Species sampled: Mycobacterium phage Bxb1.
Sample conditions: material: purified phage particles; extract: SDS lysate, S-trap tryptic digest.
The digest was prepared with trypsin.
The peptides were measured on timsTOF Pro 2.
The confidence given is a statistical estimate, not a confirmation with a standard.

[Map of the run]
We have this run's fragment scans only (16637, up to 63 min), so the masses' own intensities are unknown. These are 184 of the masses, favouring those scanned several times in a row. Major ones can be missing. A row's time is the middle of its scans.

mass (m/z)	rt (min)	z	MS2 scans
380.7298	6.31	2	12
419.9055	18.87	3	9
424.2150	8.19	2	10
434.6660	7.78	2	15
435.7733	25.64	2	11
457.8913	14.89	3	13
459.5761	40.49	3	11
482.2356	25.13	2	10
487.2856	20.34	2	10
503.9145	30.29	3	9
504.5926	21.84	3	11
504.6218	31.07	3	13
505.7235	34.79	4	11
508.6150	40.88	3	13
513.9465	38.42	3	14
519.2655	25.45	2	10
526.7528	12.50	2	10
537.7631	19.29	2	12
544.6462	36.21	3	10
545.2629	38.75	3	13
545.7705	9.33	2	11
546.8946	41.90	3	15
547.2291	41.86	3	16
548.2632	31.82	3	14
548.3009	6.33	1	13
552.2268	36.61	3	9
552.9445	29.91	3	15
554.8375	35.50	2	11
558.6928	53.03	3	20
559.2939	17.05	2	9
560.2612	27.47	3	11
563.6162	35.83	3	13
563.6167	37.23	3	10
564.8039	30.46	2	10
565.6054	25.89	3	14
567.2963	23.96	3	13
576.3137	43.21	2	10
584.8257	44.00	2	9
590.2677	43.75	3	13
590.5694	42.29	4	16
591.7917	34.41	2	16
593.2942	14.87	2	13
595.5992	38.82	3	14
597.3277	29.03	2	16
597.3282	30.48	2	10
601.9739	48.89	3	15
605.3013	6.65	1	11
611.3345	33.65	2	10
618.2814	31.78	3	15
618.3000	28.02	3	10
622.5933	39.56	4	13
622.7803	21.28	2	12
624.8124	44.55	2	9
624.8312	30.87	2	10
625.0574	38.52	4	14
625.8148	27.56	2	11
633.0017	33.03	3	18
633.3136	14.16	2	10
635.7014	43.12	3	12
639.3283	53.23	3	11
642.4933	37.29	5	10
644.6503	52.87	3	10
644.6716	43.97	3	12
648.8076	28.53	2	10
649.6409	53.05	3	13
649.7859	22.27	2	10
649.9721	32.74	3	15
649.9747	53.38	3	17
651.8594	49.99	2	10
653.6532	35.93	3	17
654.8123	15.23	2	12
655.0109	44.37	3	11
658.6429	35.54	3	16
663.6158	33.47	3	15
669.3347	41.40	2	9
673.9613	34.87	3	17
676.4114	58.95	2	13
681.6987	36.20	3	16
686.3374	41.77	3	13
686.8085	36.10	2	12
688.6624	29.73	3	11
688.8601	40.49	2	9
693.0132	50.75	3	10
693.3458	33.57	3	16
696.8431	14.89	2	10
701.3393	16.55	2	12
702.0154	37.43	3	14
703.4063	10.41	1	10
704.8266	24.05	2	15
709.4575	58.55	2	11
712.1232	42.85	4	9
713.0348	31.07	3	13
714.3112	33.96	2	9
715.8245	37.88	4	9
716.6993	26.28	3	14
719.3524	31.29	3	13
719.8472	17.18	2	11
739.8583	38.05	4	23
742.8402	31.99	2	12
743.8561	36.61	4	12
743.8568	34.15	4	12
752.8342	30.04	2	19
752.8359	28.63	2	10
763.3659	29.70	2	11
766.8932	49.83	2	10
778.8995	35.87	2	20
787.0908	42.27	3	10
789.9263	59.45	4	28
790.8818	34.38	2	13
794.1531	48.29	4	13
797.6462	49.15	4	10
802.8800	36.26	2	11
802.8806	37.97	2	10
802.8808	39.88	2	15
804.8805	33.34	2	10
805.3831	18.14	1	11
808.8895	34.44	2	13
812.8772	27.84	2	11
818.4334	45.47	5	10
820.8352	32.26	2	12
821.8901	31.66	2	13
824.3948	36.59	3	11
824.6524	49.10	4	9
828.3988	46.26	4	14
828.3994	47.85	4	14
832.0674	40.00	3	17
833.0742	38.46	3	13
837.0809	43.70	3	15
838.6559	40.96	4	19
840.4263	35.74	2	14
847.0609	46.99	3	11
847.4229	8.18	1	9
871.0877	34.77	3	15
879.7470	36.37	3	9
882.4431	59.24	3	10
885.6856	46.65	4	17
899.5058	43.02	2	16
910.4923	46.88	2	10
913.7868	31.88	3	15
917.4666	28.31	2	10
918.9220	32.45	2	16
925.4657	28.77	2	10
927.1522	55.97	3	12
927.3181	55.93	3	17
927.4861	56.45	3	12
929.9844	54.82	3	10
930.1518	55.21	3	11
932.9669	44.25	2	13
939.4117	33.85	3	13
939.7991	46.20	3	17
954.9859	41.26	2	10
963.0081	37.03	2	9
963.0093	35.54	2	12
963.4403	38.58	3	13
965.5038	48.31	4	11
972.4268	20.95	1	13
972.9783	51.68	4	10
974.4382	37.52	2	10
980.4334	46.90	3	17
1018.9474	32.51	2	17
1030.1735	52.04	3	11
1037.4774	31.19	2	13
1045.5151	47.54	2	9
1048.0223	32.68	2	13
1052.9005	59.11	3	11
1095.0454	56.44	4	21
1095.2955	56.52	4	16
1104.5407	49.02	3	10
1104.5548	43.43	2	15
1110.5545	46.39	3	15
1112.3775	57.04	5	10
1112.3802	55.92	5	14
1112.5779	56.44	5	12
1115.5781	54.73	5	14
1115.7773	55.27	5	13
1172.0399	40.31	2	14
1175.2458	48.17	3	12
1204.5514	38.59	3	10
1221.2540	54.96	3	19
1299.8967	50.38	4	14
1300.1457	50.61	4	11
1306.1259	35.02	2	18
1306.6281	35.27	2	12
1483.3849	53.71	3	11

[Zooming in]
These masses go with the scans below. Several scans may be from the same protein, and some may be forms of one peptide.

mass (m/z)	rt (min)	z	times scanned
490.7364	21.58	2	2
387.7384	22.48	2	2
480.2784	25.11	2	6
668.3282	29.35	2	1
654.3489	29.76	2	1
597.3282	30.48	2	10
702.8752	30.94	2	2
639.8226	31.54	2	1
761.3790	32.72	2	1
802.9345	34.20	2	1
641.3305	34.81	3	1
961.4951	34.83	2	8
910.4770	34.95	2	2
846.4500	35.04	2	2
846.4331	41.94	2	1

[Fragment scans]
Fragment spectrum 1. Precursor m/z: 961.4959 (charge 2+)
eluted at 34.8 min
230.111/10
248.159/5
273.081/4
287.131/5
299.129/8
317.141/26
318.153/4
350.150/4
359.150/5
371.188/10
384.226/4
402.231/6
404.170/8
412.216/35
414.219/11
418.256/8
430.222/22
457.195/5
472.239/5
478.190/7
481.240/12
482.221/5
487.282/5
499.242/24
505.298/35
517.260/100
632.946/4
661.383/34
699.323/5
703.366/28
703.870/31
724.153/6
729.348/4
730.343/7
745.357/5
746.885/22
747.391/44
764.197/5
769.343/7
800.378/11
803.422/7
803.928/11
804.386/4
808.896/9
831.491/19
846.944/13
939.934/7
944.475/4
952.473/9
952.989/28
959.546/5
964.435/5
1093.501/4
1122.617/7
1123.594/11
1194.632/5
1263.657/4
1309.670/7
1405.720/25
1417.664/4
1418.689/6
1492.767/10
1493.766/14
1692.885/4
Candidate: TQSISPN[Deamidated]AYQGLGVSGLTK - medium
From: Major capsid protein (14, Q9B0A7), if the peptide is right
What each peak is: y2 (248.159), y5 (505.298), y7 (661.383), y9 (831.491), y10 (959.546), y11 (1122.617), y14 (1405.720), y14^2 (703.366), y15 (1492.767), y15^2 (746.885), y16^2 (803.422), y17 (1692.885), y17^2 (846.944), b2 (230.111), b3 (317.141), b4 (430.222), b5 (517.260), b7 (729.348), b8 (800.378), y5-H2O (487.282), b3-H2O (299.129), b4-H2O (412.216), b5-H2O (499.242), a4 (402.231), p-H2O^2 (952.473), p-NH3^2 (952.989), internal-N[Deamidated]AYQ (478.190), y14^2 M+1 (703.870), y16^2 M+1 (803.928), y15 M+1 (1493.766)

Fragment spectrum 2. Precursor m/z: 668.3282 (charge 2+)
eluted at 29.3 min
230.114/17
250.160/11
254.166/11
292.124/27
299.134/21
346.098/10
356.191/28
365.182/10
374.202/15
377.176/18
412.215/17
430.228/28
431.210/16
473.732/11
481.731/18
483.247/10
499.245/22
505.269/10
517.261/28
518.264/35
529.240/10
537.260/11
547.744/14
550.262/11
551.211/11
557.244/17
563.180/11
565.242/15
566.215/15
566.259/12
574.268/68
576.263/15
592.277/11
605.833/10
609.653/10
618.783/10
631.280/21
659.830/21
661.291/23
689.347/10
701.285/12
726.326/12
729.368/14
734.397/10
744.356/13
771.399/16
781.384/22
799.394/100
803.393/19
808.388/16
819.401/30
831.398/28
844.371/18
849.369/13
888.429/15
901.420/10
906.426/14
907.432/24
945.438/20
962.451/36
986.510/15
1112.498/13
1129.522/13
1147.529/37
Candidate: TQSISPNAYQGLG - high
From: Major capsid protein (14, Q9B0A7)
What each peak is: y4 (374.202), y5 (537.260), y8 (819.401), y9 (906.426), b2 (230.114), b4 (430.228), b5 (517.261), b8 (799.394), b9 (962.451), b11 (1147.529), y4-H2O (356.191), y9-H2O (888.429), b3-H2O (299.134), b4-H2O (412.215), b5-H2O (499.245), b8-H2O (781.384), b9-NH3 (945.438), b11-H2O (1129.522), a8 (771.399), internal-PNAYQG (631.280)

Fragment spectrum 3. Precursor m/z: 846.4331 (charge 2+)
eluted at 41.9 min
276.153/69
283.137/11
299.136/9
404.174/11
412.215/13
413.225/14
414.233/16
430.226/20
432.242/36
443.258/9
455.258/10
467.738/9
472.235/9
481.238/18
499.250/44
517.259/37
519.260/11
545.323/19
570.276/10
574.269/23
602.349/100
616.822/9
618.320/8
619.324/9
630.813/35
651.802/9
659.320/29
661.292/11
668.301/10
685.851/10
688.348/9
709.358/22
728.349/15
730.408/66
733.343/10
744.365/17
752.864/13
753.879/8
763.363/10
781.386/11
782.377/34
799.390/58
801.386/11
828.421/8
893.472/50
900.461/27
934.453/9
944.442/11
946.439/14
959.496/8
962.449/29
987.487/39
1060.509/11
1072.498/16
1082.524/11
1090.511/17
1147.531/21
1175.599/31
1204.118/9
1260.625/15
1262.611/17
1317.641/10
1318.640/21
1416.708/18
Compared with scan 2, the neutral mass is about 356.21 Da heavier. The peaks in common include scan 2's b4, b5, b8, b9 and b11. Shifted by that mass: scan 2's y4 to 730.408 (y8 here), y5 to 893.472 (y9 here), y8 to 1175.599 (y12 here), y9 to 1262.611 (y13 here).
Candidate: TQSISPNAYQGLGVSGL - high
From: Major capsid protein (14, Q9B0A7)
What each peak is: y3 (276.153), y5 (432.242), y6 (545.323), y7 (602.349), y8 (730.408), y9 (893.472), y12 (1175.599), y13 (1262.611), b4 (430.226), b5 (517.259), b7 (728.349), b8 (799.390), b9 (962.449), b10 (1090.511), b11 (1147.531), b12 (1260.625), b13 (1317.641), b14 (1416.708), y5-H2O (414.233), b3-H2O (299.136), b4-H2O (412.215), b5-H2O (499.250), b8-H2O (781.386), b8-NH3 (782.377), b9-H2O (944.442), b10-H2O (1072.498), a9 (934.453), internal-PNA (283.137)

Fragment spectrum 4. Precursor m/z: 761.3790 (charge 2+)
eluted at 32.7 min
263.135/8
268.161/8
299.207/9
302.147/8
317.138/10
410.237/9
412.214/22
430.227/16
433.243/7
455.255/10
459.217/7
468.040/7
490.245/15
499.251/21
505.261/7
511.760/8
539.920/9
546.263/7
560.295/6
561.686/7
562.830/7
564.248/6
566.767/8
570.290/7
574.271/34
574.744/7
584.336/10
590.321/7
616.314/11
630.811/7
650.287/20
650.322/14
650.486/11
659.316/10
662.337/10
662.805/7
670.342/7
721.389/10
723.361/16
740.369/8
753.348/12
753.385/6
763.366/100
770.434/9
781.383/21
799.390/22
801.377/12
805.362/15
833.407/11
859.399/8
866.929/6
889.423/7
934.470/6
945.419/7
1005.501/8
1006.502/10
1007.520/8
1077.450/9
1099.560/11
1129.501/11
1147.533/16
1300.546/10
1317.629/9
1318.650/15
Against scan 3, this peptide measures about 170.11 Da lighter. The peaks in common include scan 3's b4, b8, b11 and b13. Shifted by that mass: that scan's y8 to 560.295 (y6 here), y9 to 723.361 (y7 here), y12 to 1005.501 (y10 here).
Candidate: TQSISPNAYQGLGVS - fairly high
From: Major capsid protein (14, Q9B0A7)
What each peak is: y6 (560.295), y7 (723.361), y10 (1005.501), b4 (430.227), b8 (799.390), b11 (1147.533), b13 (1317.629), b4-H2O (412.214), b5-H2O (499.251), b8-H2O (781.383), b9-NH3 (945.419), y10 M+1 (1006.502)

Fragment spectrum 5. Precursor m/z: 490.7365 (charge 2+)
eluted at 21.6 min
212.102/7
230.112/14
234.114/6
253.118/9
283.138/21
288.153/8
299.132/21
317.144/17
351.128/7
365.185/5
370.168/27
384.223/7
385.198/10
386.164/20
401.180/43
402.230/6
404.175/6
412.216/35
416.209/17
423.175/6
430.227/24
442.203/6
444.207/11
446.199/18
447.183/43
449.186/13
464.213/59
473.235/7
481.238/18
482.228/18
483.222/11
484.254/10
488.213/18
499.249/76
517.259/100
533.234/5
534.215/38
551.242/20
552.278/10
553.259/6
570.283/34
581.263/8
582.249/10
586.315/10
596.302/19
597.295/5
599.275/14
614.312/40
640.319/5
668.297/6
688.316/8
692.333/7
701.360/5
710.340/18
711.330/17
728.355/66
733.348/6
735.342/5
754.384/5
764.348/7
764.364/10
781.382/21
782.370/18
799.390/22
Compared with scan 2, the neutral mass is about 355.18 Da lighter. Recurring here: that scan's b2, b4, b5 and b8. Moved by the same mass: that scan's y8 to 464.213 (y4 here), y9 to 551.242 (y5 here).
Candidate: TQSISPNAY - high
From: Major capsid protein (14, Q9B0A7)
What each peak is: y2 (253.118), y4 (464.213), y5 (551.242), b2 (230.112), b3 (317.144), b4 (430.227), b5 (517.259), b6 (614.312), b7 (728.355), b8 (799.390), y4-H2O (446.199), y4-NH3 (447.183), y5-H2O (533.234), y5-NH3 (534.215), y7-H2O (733.348), b2-H2O (212.102), b3-H2O (299.132), b4-H2O (412.216), b5-H2O (499.249), b6-H2O (596.302), b7-H2O (710.340), b7-NH3 (711.330), b8-H2O (781.382), b8-NH3 (782.370), a4 (402.230), a6 (586.315), p-NH3^2 (482.228), internal-PNA (283.138), internal-SIS (288.153), internal-SPNA (370.168), internal-QSIS (416.209)

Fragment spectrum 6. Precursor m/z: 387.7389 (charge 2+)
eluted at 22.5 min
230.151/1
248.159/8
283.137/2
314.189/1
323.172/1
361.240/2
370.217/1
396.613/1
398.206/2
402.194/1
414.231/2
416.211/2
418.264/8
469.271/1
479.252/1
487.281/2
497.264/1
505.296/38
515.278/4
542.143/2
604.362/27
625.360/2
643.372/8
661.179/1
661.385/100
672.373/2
Candidate: LGVSGLTK - high
From: Major capsid protein (14, Q9B0A7)
What each peak is: y2 (248.159), y3 (361.240), y4 (418.264), y5 (505.296), y6 (604.362), y7 (661.385), b5 (414.231), y2-H2O (230.151), y5-H2O (487.281), y7-H2O (643.372)

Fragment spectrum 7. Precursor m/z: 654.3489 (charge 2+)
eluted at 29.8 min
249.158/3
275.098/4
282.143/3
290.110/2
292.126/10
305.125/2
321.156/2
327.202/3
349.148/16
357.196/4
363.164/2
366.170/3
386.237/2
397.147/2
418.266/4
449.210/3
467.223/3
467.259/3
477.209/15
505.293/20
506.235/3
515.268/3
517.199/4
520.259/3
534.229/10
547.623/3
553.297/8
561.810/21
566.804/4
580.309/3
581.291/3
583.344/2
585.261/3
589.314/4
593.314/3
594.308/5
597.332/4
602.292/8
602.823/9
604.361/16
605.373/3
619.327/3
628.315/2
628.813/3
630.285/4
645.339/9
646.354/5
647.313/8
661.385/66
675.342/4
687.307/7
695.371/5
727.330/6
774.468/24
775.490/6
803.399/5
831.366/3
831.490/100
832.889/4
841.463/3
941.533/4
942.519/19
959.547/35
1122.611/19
Compared with scan 6, this peptide measures about 533.22 Da heavier. Recurring here: that scan's y4, y5, y6 and y7.
Candidate: NAYQGLGVSGLTK - high
From: Major capsid protein (14, Q9B0A7)
What each peak is: y4 (418.266), y5 (505.293), y6 (604.361), y7 (661.385), y8 (774.468), y9 (831.490), y10 (959.547), y11 (1122.611), y11^2 (561.810), y12^2 (597.332), b3 (349.148), b4 (477.209), b5 (534.229), b6 (647.313), b8 (803.399), y10-H2O (941.533), y10-NH3 (942.519), y11-NH3^2 (553.297), b5-NH3 (517.199), b6-NH3 (630.285), b7-NH3 (687.307), a3 (321.156), a4 (449.210), a5 (506.235), p-H2O^2 (645.339), internal-YQ (292.126), internal-GLGV (327.202), internal-AYQ (363.164)

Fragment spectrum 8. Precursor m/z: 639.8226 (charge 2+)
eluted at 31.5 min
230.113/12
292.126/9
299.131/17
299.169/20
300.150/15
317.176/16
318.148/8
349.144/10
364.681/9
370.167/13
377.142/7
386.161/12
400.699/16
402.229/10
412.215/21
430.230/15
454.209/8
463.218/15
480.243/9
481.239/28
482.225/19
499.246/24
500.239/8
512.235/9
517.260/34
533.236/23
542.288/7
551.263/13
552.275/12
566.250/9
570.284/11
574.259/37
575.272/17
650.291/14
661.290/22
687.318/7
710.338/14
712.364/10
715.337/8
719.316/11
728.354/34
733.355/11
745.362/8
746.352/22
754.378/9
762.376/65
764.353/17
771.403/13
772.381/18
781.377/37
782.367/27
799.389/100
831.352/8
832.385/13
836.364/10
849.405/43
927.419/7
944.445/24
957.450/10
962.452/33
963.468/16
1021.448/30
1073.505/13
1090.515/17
Against scan 2, this peptide measures about 57.01 Da lighter. The peaks in common include scan 2's b2, b4, b5, b8 and b9. Moved by the same mass: scan 2's b11 to 1090.515 (b10 here), y5 to 480.243 (y4 here), y8 to 762.376 (y7 here), y9 to 849.405 (y8 here).
Candidate: TQSISPNAYQGL - high
From: Major capsid protein (14, Q9B0A7)
What each peak is: y4 (480.243), y7 (762.376), y8 (849.405), b2 (230.113), b4 (430.230), b5 (517.260), b7 (728.354), b8 (799.389), b9 (962.452), b10 (1090.515), y3-H2O (299.169), y3-NH3 (300.150), y4-NH3 (463.218), y8-NH3 (832.385), b3-H2O (299.131), b4-H2O (412.215), b5-H2O (499.246), b5-NH3 (500.239), b7-H2O (710.338), b8-H2O (781.377), b8-NH3 (782.367), b9-H2O (944.445), internal-YQ (292.126), internal-PNAYQ (574.259)

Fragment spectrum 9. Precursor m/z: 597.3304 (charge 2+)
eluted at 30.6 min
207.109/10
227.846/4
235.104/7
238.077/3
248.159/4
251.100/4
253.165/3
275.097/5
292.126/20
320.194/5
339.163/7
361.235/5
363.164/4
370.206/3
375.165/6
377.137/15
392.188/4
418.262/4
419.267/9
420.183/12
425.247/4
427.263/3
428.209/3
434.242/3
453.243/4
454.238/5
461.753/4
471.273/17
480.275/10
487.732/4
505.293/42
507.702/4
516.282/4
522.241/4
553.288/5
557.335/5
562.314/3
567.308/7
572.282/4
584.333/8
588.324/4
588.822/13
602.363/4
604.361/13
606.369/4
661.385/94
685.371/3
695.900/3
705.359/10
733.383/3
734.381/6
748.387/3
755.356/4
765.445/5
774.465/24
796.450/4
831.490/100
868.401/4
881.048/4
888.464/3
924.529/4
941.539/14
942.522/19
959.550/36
Compared with scan 7, this peptide measures about 114.04 Da lighter. The peaks in common include that scan's y4, y5, y6, y7, y8, y9 and y10. Shifted by that mass: scan 7's b3 to 235.104 (b2 here), b4 to 363.164 (b3 here), b5 to 420.183 (b4 here).
Candidate: AYQGLGVSGLTK - high
From: Major capsid protein (14, Q9B0A7)
What each peak is: y2 (248.159), y3 (361.235), y4 (418.262), y5 (505.293), y6 (604.361), y7 (661.385), y8 (774.465), y9 (831.490), y10 (959.550), y10^2 (480.275), b2 (235.104), b3 (363.164), b4 (420.183), y10-H2O (941.539), y10-NH3 (942.522), y10-H2O^2 (471.273), y11-NH3^2 (553.288), b6-H2O (572.282), a2 (207.109), a4 (392.188), p-H2O^2 (588.324), internal-YQ (292.126)

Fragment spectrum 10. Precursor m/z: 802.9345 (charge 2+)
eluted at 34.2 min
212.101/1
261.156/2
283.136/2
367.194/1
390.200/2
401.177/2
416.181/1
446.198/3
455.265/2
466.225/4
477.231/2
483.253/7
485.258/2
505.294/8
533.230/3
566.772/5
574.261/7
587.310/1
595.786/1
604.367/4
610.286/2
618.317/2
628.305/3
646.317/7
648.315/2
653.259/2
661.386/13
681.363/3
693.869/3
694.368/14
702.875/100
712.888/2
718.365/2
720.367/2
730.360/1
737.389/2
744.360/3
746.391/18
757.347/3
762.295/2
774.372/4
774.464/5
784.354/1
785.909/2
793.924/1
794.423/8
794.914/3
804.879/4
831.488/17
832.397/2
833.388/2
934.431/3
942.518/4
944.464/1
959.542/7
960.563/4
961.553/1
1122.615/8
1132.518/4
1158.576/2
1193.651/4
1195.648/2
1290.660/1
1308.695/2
Against scan 7, this peptide measures about 297.17 Da heavier. The peaks in common include that scan's y5, y6, y7, y8, y9, y10 and y11. Shifted by that mass: scan 7's b3 to 646.317 (b6 here), b4 to 774.372 (b7 here).
Candidate: ISPNAYQGLGVSGLTK - high
From: Major capsid protein (14, Q9B0A7)
What each peak is: y5 (505.294), y6 (604.367), y7 (661.386), y8 (774.464), y9 (831.488), y10 (959.542), y11 (1122.615), y12 (1193.651), y14^2 (702.875), y15^2 (746.391), b5 (483.253), b6 (646.317), b7 (774.372), y10-NH3 (942.518), y13-NH3 (1290.660), y14-H2O^2 (693.869), y14-NH3^2 (694.368), y15-H2O^2 (737.389), b5-NH3 (466.225), b6-H2O (628.305), b7-NH3 (757.347), a6 (618.317), p-H2O^2 (793.924), p-NH3^2 (794.423), internal-PN (212.101), internal-PNA (283.136), internal-PNAY (446.198), internal-PNAYQ (574.261)

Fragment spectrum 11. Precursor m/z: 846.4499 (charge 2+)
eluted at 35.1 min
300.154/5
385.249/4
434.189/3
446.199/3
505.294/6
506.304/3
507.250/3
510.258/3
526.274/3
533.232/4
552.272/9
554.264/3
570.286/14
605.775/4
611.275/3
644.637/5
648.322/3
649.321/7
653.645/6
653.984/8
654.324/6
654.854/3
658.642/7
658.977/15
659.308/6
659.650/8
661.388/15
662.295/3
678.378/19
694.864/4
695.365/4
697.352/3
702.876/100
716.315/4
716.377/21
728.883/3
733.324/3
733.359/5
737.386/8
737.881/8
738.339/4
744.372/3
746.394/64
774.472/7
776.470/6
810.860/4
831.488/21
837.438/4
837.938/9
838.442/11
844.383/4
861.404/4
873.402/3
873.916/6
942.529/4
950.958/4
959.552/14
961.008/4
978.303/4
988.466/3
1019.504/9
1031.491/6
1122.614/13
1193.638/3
Compared with scan 10, this peptide measures about 87.03 Da heavier. Recurring here: that scan's y7, y8, y9, y10, y11, y12, y14^2 and y15^2. Shifted by that mass: scan 10's b5 to 570.286 (b6 here), b6 to 733.359 (b7 here), b7 to 861.404 (b8 here).
Candidate: SISPNAYQGLGVSGLTK - high
From: Major capsid protein (14, Q9B0A7)
What each peak is: y5 (505.294), y7 (661.388), y8 (774.472), y9 (831.488), y10 (959.552), y11 (1122.614), y12 (1193.638), y14^2 (702.876), y15^2 (746.394), b6 (570.286), b7 (733.359), b8 (861.404), y10-NH3 (942.529), y15-H2O^2 (737.386), y15-NH3^2 (737.881), b6-H2O (552.272), b7-NH3 (716.315), b8-NH3 (844.383), p-H2O^2 (837.438), p-NH3^2 (837.938), p-NH3^2 M+1 (838.442)

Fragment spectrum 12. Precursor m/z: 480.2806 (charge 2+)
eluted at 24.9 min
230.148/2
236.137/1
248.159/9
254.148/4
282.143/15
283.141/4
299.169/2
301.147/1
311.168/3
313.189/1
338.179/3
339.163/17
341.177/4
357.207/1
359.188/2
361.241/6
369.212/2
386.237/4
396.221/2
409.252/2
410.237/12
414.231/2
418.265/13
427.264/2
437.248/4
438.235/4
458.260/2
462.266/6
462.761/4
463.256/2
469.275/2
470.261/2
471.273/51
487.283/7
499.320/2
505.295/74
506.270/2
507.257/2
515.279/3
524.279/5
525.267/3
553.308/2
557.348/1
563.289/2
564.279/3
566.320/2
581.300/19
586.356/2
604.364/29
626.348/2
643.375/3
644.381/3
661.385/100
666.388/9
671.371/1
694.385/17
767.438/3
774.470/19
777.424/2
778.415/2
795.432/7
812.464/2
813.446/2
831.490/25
Compared with scan 6, the neutral mass is about 185.08 Da heavier. Recurring here: scan 6's y2, y3, y4, y5, y6 and y7.
Candidate: QGLGVSGLTK - high
From: Major capsid protein (14, Q9B0A7)
What each peak is: y2 (248.159), y3 (361.241), y4 (418.265), y5 (505.295), y6 (604.364), y7 (661.385), y8 (774.470), y9 (831.490), b3 (299.169), b9 (813.446), y2-H2O (230.148), y5-H2O (487.283), y6-H2O (586.356), y7-H2O (643.375), b3-NH3 (282.143), b4-H2O (338.179), b4-NH3 (339.163), b5-H2O (437.248), b5-NH3 (438.235), b6-H2O (524.279), b6-NH3 (525.267), b7-H2O (581.300), b8-H2O (694.385), b9-H2O (795.432), p-H2O^2 (471.273), internal-GVSG (301.147)

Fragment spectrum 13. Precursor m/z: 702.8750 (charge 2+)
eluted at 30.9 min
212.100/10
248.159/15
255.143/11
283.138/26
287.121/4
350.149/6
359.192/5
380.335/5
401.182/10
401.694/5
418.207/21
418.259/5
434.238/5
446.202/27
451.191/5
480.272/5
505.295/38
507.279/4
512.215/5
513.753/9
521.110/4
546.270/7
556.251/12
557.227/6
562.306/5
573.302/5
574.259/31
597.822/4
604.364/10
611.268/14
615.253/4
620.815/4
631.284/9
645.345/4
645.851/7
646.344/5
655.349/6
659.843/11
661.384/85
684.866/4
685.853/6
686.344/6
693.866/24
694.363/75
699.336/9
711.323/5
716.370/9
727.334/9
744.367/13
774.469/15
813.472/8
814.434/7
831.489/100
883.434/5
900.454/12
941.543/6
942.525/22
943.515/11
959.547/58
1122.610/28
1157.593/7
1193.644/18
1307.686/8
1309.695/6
Relative to scan 7, the neutral mass is about 97.05 Da heavier. The peaks in common include scan 7's y4, y5, y6, y7, y8, y9, y10 and y11. Shifted by that mass: scan 7's b3 to 446.202 (b4 here), b4 to 574.259 (b5 here), b5 to 631.284 (b6 here), b6 to 744.367 (b7 here), b8 to 900.454 (b9 here).
Candidate: PNAYQGLGVSGLTK - high
From: Major capsid protein (14, Q9B0A7)
What each peak is: y2 (248.159), y4 (418.259), y5 (505.295), y6 (604.364), y7 (661.384), y8 (774.469), y9 (831.489), y10 (959.547), y10^2 (480.272), y11 (1122.610), y12 (1193.644), y13 (1307.686), b2 (212.100), b3 (283.138), b4 (446.202), b5 (574.259), b6 (631.284), b7 (744.367), b9 (900.454), b12 (1157.593), y9-H2O (813.472), y10-H2O (941.543), y10-NH3 (942.525), y13-H2O^2 (645.345), b5-H2O (556.251), b5-NH3 (557.227), b7-NH3 (727.334), b9-NH3 (883.434), a3 (255.143), a4 (418.207), a7 (716.370), p-H2O^2 (693.866), p-NH3^2 (694.363), internal-SGLT (359.192)

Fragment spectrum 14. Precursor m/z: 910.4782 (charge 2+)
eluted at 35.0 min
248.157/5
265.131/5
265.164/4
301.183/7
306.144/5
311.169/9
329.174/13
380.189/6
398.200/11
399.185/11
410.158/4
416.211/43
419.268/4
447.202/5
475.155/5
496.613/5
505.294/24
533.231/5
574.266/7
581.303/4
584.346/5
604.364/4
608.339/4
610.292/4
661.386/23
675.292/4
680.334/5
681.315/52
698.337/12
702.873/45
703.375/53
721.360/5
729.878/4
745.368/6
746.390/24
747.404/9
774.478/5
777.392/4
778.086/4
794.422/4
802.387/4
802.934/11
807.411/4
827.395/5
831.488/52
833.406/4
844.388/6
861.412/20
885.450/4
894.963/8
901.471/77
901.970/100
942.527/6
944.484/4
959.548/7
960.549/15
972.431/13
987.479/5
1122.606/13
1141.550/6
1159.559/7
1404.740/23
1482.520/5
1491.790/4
Relative to scan 11, the neutral mass is about 128.06 Da heavier. Recurring here: scan 11's y5, y7, y8, y9, y10, y11, y14^2 and y15^2. Shifted by that mass: scan 11's b6 to 698.337 (b7 here), b7 to 861.412 (b8 here).
Candidate: QSISPNAYQGLGVSGLTK - high
From: Major capsid protein (14, Q9B0A7)
What each peak is: y2 (248.157), y5 (505.294), y6 (604.364), y7 (661.386), y8 (774.478), y9 (831.488), y10 (959.548), y11 (1122.606), y14 (1404.740), y14^2 (702.873), y15 (1491.790), y15^2 (746.390), y16^2 (802.934), b3 (329.174), b4 (416.211), b7 (698.337), b8 (861.412), b11 (1159.559), y10-NH3 (942.527), y16-NH3^2 (794.422), b3-H2O (311.169), b4-H2O (398.200), b4-NH3 (399.185), b7-H2O (680.334), b7-NH3 (681.315), b8-NH3 (844.388), b9-NH3 (972.431), b11-H2O (1141.550), a3 (301.183), a8 (833.406), p-H2O^2 (901.471), p-NH3^2 (901.970), y14^2 M+1 (703.375)

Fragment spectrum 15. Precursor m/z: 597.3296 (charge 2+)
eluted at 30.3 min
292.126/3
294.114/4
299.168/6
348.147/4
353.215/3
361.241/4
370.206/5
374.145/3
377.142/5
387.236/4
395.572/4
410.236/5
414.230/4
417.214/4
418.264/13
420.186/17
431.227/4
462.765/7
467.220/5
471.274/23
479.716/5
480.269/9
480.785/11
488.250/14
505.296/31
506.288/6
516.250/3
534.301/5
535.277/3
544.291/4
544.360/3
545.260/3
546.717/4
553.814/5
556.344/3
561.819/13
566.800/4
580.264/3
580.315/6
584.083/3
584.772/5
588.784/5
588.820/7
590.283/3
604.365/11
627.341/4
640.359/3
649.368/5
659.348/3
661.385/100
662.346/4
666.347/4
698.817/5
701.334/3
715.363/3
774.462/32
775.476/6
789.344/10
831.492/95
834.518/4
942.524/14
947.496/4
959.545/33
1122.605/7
The same precursor as scan 9 and at about the same time. Recurring here: that scan's y3, y4, y5, y6, y7, y8, y9 and y10.
Candidate: AYQGLGVSGLTK - high
From: Major capsid protein (14, Q9B0A7)
What each peak is: y3 (361.241), y4 (418.264), y5 (505.296), y6 (604.365), y7 (661.385), y8 (774.462), y9 (831.492), y10 (959.545), y11 (1122.605), y11^2 (561.819), b4 (420.186), b6 (590.283), y10-NH3 (942.524), y10-H2O^2 (471.274), b5-NH3 (516.250), p-NH3^2 (588.820), internal-YQ (292.126), internal-QGL (299.168)

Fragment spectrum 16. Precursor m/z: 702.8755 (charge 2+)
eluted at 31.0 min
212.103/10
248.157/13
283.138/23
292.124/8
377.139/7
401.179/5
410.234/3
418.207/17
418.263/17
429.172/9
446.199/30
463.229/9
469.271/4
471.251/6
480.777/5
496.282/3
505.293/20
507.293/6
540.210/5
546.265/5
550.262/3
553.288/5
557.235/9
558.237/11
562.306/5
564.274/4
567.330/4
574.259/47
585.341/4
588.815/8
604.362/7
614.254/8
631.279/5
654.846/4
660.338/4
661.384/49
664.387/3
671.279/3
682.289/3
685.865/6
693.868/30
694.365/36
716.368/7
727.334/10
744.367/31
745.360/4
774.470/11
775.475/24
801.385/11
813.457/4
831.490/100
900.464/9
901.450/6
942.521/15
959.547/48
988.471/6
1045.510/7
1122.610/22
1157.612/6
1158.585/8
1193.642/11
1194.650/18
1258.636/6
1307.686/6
Same precursor as scan 13 and at about the same time. Shared peaks include scan 13's y6, y7, y8, y9, y10, y11, y12 and y13.
Candidate: PNAYQGLGVSGLTK - high
From: Major capsid protein (14, Q9B0A7)
What each peak is: y2 (248.157), y4 (418.263), y5 (505.293), y6 (604.362), y7 (661.384), y8 (774.470), y9 (831.490), y10 (959.547), y11 (1122.610), y12 (1193.642), y13 (1307.686), b2 (212.103), b3 (283.138), b4 (446.199), b5 (574.259), b6 (631.279), b7 (744.367), b8 (801.385), b13 (1258.636), y10-NH3 (942.521), y11-NH3^2 (553.288), y12-NH3^2 (588.815), b4-NH3 (429.172), b5-NH3 (557.235), b6-NH3 (614.254), b7-NH3 (727.334), a4 (418.207), a5 (546.265), a7 (716.368), p-H2O^2 (693.868), p-NH3^2 (694.365)

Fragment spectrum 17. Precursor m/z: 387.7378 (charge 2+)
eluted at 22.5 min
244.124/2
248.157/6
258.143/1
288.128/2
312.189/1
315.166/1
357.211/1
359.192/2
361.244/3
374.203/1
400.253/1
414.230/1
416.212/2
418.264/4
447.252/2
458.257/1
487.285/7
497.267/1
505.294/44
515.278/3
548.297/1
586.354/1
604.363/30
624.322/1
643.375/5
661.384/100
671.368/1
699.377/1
Same precursor as scan 6 and at about the same time. Shared peaks include scan 6's b5, y2, y3, y4, y5, y6 and y7.
Candidate: LGVSGLTK - high
From: Major capsid protein (14, Q9B0A7)
What each peak is: y2 (248.157), y3 (361.244), y4 (418.264), y5 (505.294), y6 (604.363), y7 (661.384), b4 (357.211), b5 (414.230), y4-H2O (400.253), y5-H2O (487.285), y6-H2O (586.354), y7-H2O (643.375), internal-SGL (258.143), internal-SGLT (359.192)

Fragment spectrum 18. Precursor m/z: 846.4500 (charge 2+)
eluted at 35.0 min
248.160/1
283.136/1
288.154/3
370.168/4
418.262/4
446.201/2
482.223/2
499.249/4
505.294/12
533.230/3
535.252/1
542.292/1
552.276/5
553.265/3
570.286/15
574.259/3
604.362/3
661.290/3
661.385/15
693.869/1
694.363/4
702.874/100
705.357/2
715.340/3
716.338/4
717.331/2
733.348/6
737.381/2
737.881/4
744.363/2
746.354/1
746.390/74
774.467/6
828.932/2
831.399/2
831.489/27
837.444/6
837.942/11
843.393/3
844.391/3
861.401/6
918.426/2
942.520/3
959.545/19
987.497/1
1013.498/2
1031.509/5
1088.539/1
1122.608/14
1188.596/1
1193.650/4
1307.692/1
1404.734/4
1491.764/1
Same precursor as scan 11 and at about the same time. Recurring here: that scan's y7, y8, y9, y10, y11, y12, y14^2 and y15^2.
Candidate: SISPNAYQGLGVSGLTK - high
From: Major capsid protein (14, Q9B0A7)
What each peak is: y2 (248.160), y4 (418.262), y5 (505.294), y6 (604.362), y7 (661.385), y8 (774.467), y9 (831.489), y10 (959.545), y11 (1122.608), y12 (1193.650), y13 (1307.692), y14 (1404.734), y14^2 (702.874), y15 (1491.764), y15^2 (746.390), b3 (288.154), b5 (499.249), b6 (570.286), b7 (733.348), b8 (861.401), b9 (918.426), b10 (1031.509), b11 (1088.539), y10-NH3 (942.520), y14-H2O^2 (693.869), y14-NH3^2 (694.363), y15-H2O^2 (737.381), y15-NH3^2 (737.881), b5-NH3 (482.223), b6-H2O (552.276), b6-NH3 (553.265), b7-H2O (715.340), b8-H2O (843.393), b10-H2O (1013.498), a6 (542.292), a7 (705.357), p-H2O^2 (837.444), p-NH3^2 (837.942), internal-PNA (283.136), internal-SPNA (370.168), internal-PNAY (446.201), internal-PNAYQ (574.259), b8-H2O M+1 (844.391)

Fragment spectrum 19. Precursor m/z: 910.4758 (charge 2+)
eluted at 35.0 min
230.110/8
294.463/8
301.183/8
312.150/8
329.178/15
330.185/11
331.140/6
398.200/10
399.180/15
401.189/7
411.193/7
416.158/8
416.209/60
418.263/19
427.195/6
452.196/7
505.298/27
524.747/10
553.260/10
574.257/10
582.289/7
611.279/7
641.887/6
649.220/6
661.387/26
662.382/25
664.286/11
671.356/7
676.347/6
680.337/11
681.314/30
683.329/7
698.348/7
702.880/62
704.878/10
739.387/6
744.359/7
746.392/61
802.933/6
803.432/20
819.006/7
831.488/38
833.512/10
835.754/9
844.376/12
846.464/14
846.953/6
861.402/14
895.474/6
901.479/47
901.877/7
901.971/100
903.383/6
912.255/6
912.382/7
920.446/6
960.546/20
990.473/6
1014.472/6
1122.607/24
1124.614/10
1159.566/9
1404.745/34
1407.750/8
Same precursor as scan 14 and at about the same time. Recurring here: that scan's y5, y7, y9, y11, y14, y14^2, y15^2 and y16^2.
Candidate: QSISPNAYQGLGVSGLTK - high
From: Major capsid protein (14, Q9B0A7)
What each peak is: y4 (418.263), y5 (505.298), y7 (661.387), y9 (831.488), y11 (1122.607), y14 (1404.745), y14^2 (702.880), y15^2 (746.392), y16^2 (802.933), y17^2 (846.464), b3 (329.178), b4 (416.209), b7 (698.348), b8 (861.402), b11 (1159.566), b3-NH3 (312.150), b4-H2O (398.200), b4-NH3 (399.180), b7-H2O (680.337), b7-NH3 (681.314), b8-NH3 (844.376), a3 (301.183), p-H2O^2 (901.479), p-NH3^2 (901.971), internal-PNAYQ (574.257)

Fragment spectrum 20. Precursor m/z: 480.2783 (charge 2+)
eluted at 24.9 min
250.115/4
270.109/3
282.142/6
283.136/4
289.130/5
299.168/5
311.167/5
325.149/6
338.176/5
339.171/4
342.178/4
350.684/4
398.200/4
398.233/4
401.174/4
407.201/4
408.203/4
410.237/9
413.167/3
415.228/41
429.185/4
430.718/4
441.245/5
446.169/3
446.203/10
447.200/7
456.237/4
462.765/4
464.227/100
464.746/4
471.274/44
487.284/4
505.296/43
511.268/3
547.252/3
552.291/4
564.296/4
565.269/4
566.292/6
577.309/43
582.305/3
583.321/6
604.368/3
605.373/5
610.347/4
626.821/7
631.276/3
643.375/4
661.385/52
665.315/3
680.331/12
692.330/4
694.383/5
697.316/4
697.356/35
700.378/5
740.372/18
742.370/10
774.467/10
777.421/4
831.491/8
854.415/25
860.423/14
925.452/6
Same precursor as scan 12 and at about the same time. The peaks in common include scan 12's b3, y5, y6, y7, y8 and y9.
Candidate: QGLGVSGLTK - high
From: Major capsid protein (14, Q9B0A7)
What each peak is: y5 (505.296), y6 (604.368), y7 (661.385), y8 (774.467), y9 (831.491), b3 (299.168), y5-H2O (487.284), y7-H2O (643.375), b3-NH3 (282.142), b8-H2O (694.383), p-H2O^2 (471.274)

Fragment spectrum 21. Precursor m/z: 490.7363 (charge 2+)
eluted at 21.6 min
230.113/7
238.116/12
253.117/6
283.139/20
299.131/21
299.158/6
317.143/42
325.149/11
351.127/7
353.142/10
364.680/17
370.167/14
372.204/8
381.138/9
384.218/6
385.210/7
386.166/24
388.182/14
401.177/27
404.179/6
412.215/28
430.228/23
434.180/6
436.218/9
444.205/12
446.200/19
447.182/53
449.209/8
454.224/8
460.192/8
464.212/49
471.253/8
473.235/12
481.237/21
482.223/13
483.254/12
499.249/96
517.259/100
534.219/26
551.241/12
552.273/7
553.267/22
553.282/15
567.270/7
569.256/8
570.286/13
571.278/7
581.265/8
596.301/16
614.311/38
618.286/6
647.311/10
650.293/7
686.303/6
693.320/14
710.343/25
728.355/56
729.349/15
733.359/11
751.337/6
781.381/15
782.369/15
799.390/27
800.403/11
The same precursor as scan 5 and at about the same time. Shared peaks include that scan's b4, b5, b6, b7, b8, y2, y4 and y5.
Candidate: TQSISPNAY - high
From: Major capsid protein (14, Q9B0A7)
What each peak is: y2 (253.117), y4 (464.212), y5 (551.241), b2 (230.113), b3 (317.143), b4 (430.228), b5 (517.259), b6 (614.311), b7 (728.355), b8 (799.390), y4-H2O (446.200), y4-NH3 (447.182), y5-NH3 (534.219), b3-H2O (299.131), b4-H2O (412.215), b5-H2O (499.249), b6-H2O (596.301), b7-H2O (710.343), b8-H2O (781.381), b8-NH3 (782.369), p-NH3^2 (482.223), internal-PNA (283.139)

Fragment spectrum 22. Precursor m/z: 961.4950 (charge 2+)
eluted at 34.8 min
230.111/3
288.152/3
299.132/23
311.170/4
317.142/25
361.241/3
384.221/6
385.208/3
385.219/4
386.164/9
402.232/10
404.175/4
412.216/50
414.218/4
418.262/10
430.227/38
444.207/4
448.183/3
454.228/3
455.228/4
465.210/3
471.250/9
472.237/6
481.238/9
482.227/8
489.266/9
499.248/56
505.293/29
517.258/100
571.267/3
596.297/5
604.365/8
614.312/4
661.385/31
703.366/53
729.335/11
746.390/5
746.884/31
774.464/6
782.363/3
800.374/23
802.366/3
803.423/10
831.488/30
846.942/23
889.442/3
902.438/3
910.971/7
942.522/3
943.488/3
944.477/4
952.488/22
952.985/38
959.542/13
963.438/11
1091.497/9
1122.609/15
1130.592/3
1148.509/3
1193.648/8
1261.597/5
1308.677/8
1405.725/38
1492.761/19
Against scan 14, this peptide measures about 102.03 Da heavier. Recurring here: that scan's y5, y6, y7, y8, y9, y10 and y11. Shifted by that mass: scan 14's b7 to 800.374 (b8 here), b8 to 963.438 (b9 here), b11 to 1261.597 (b12 here).
Candidate: TQSISPN[Deamidated]AYQGLGVSGLTK - high
From: Major capsid protein (14, Q9B0A7)
What each peak is: y3 (361.241), y4 (418.262), y5 (505.293), y6 (604.365), y7 (661.385), y8 (774.464), y9 (831.488), y10 (959.542), y11 (1122.609), y12 (1193.648), y13 (1308.677), y14 (1405.725), y14^2 (703.366), y15 (1492.761), y15^2 (746.884), y16^2 (803.423), y17^2 (846.942), y18^2 (910.971), b2 (230.111), b3 (317.142), b4 (430.227), b5 (517.258), b6 (614.312), b7 (729.335), b8 (800.374), b9 (963.438), b10 (1091.497), b11 (1148.509), b12 (1261.597), y10-NH3 (942.522), y18-NH3^2 (902.438), b3-H2O (299.132), b4-H2O (412.216), b5-H2O (499.248), b6-H2O (596.297), b8-H2O (782.363), a4 (402.232), a5 (489.266), p-H2O^2 (952.488), p-NH3^2 (952.985), internal-SIS (288.152), internal-SISP (385.208)

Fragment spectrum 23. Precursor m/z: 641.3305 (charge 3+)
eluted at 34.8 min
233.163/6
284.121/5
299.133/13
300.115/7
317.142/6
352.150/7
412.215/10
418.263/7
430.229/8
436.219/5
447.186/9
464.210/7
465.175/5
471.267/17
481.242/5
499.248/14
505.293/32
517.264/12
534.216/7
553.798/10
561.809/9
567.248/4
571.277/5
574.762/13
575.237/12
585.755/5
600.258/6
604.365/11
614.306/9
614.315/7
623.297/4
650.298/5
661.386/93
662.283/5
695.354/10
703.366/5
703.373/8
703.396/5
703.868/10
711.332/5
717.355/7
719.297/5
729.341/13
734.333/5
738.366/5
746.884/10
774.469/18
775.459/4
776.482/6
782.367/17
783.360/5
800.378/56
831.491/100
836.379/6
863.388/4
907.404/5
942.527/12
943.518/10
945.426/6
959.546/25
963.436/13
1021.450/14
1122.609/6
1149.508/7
Same neutral mass as scan 22, at another charge and at about the same time. The peaks in common include scan 22's y6, y7, y8, y9, y10, y11, y14^2 and y15^2.
Candidate: TQSISPN[Deamidated]AYQGLGVSGLTK - high
From: Major capsid protein (14, Q9B0A7)
What each peak is: y4 (418.263), y5 (505.293), y6 (604.365), y7 (661.386), y8 (774.469), y9 (831.491), y10 (959.546), y11 (1122.609), y11^2 (561.809), y14^2 (703.373), y15^2 (746.884), b3 (317.142), b4 (430.229), b5 (517.264), b6 (614.315), b7 (729.341), b8 (800.378), b9 (963.436), y10-NH3 (942.527), y10-H2O^2 (471.267), y15-NH3^2 (738.366), b3-H2O (299.133), b3-NH3 (300.115), b4-H2O (412.215), b5-H2O (499.248), b7-H2O (711.332), b8-H2O (782.367), b8-NH3 (783.360), b9-H2O (945.426), internal-PN[Deamidated]A (284.121), internal-PN[Deamidated]AY (447.186), y14^2 M+1 (703.868)

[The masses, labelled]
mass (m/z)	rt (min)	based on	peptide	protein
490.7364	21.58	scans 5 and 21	TQSISPNAY	Major capsid protein (Q9B0A7)
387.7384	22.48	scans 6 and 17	LGVSGLTK	Major capsid protein (Q9B0A7)
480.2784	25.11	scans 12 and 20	QGLGVSGLTK	Major capsid protein (Q9B0A7)
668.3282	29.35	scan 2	TQSISPNAYQGLG	Major capsid protein (Q9B0A7)
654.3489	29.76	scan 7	NAYQGLGVSGLTK	Major capsid protein (Q9B0A7)
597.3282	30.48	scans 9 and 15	AYQGLGVSGLTK	Major capsid protein (Q9B0A7)
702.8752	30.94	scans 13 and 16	PNAYQGLGVSGLTK	Major capsid protein (Q9B0A7)
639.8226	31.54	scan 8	TQSISPNAYQGL	Major capsid protein (Q9B0A7)
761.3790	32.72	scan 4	TQSISPNAYQGLGVS	Major capsid protein (Q9B0A7)
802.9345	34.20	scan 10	ISPNAYQGLGVSGLTK	Major capsid protein (Q9B0A7)
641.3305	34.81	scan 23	TQSISPN[Deamidated]AYQGLGVSGLTK	Major capsid protein (Q9B0A7)
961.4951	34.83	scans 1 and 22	TQSISPN[Deamidated]AYQGLGVSGLTK	Major capsid protein (Q9B0A7)
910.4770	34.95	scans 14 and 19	QSISPNAYQGLGVSGLTK	Major capsid protein (Q9B0A7)
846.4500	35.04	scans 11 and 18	SISPNAYQGLGVSGLTK	Major capsid protein (Q9B0A7)
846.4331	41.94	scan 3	TQSISPNAYQGLGVSGL	Major capsid protein (Q9B0A7)

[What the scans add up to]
- Scans 2, 3, 4, 5, 6, 7, 8, 9, 10, 11, 12, 13, 14, 15, 16, 17, 18, 19, 20, 21, 22 and 23: 14 peptides of Major capsid protein (14, Q9B0A7). These scans cover residues 149-167 of its 397 residues. Scan 1 may belong here too.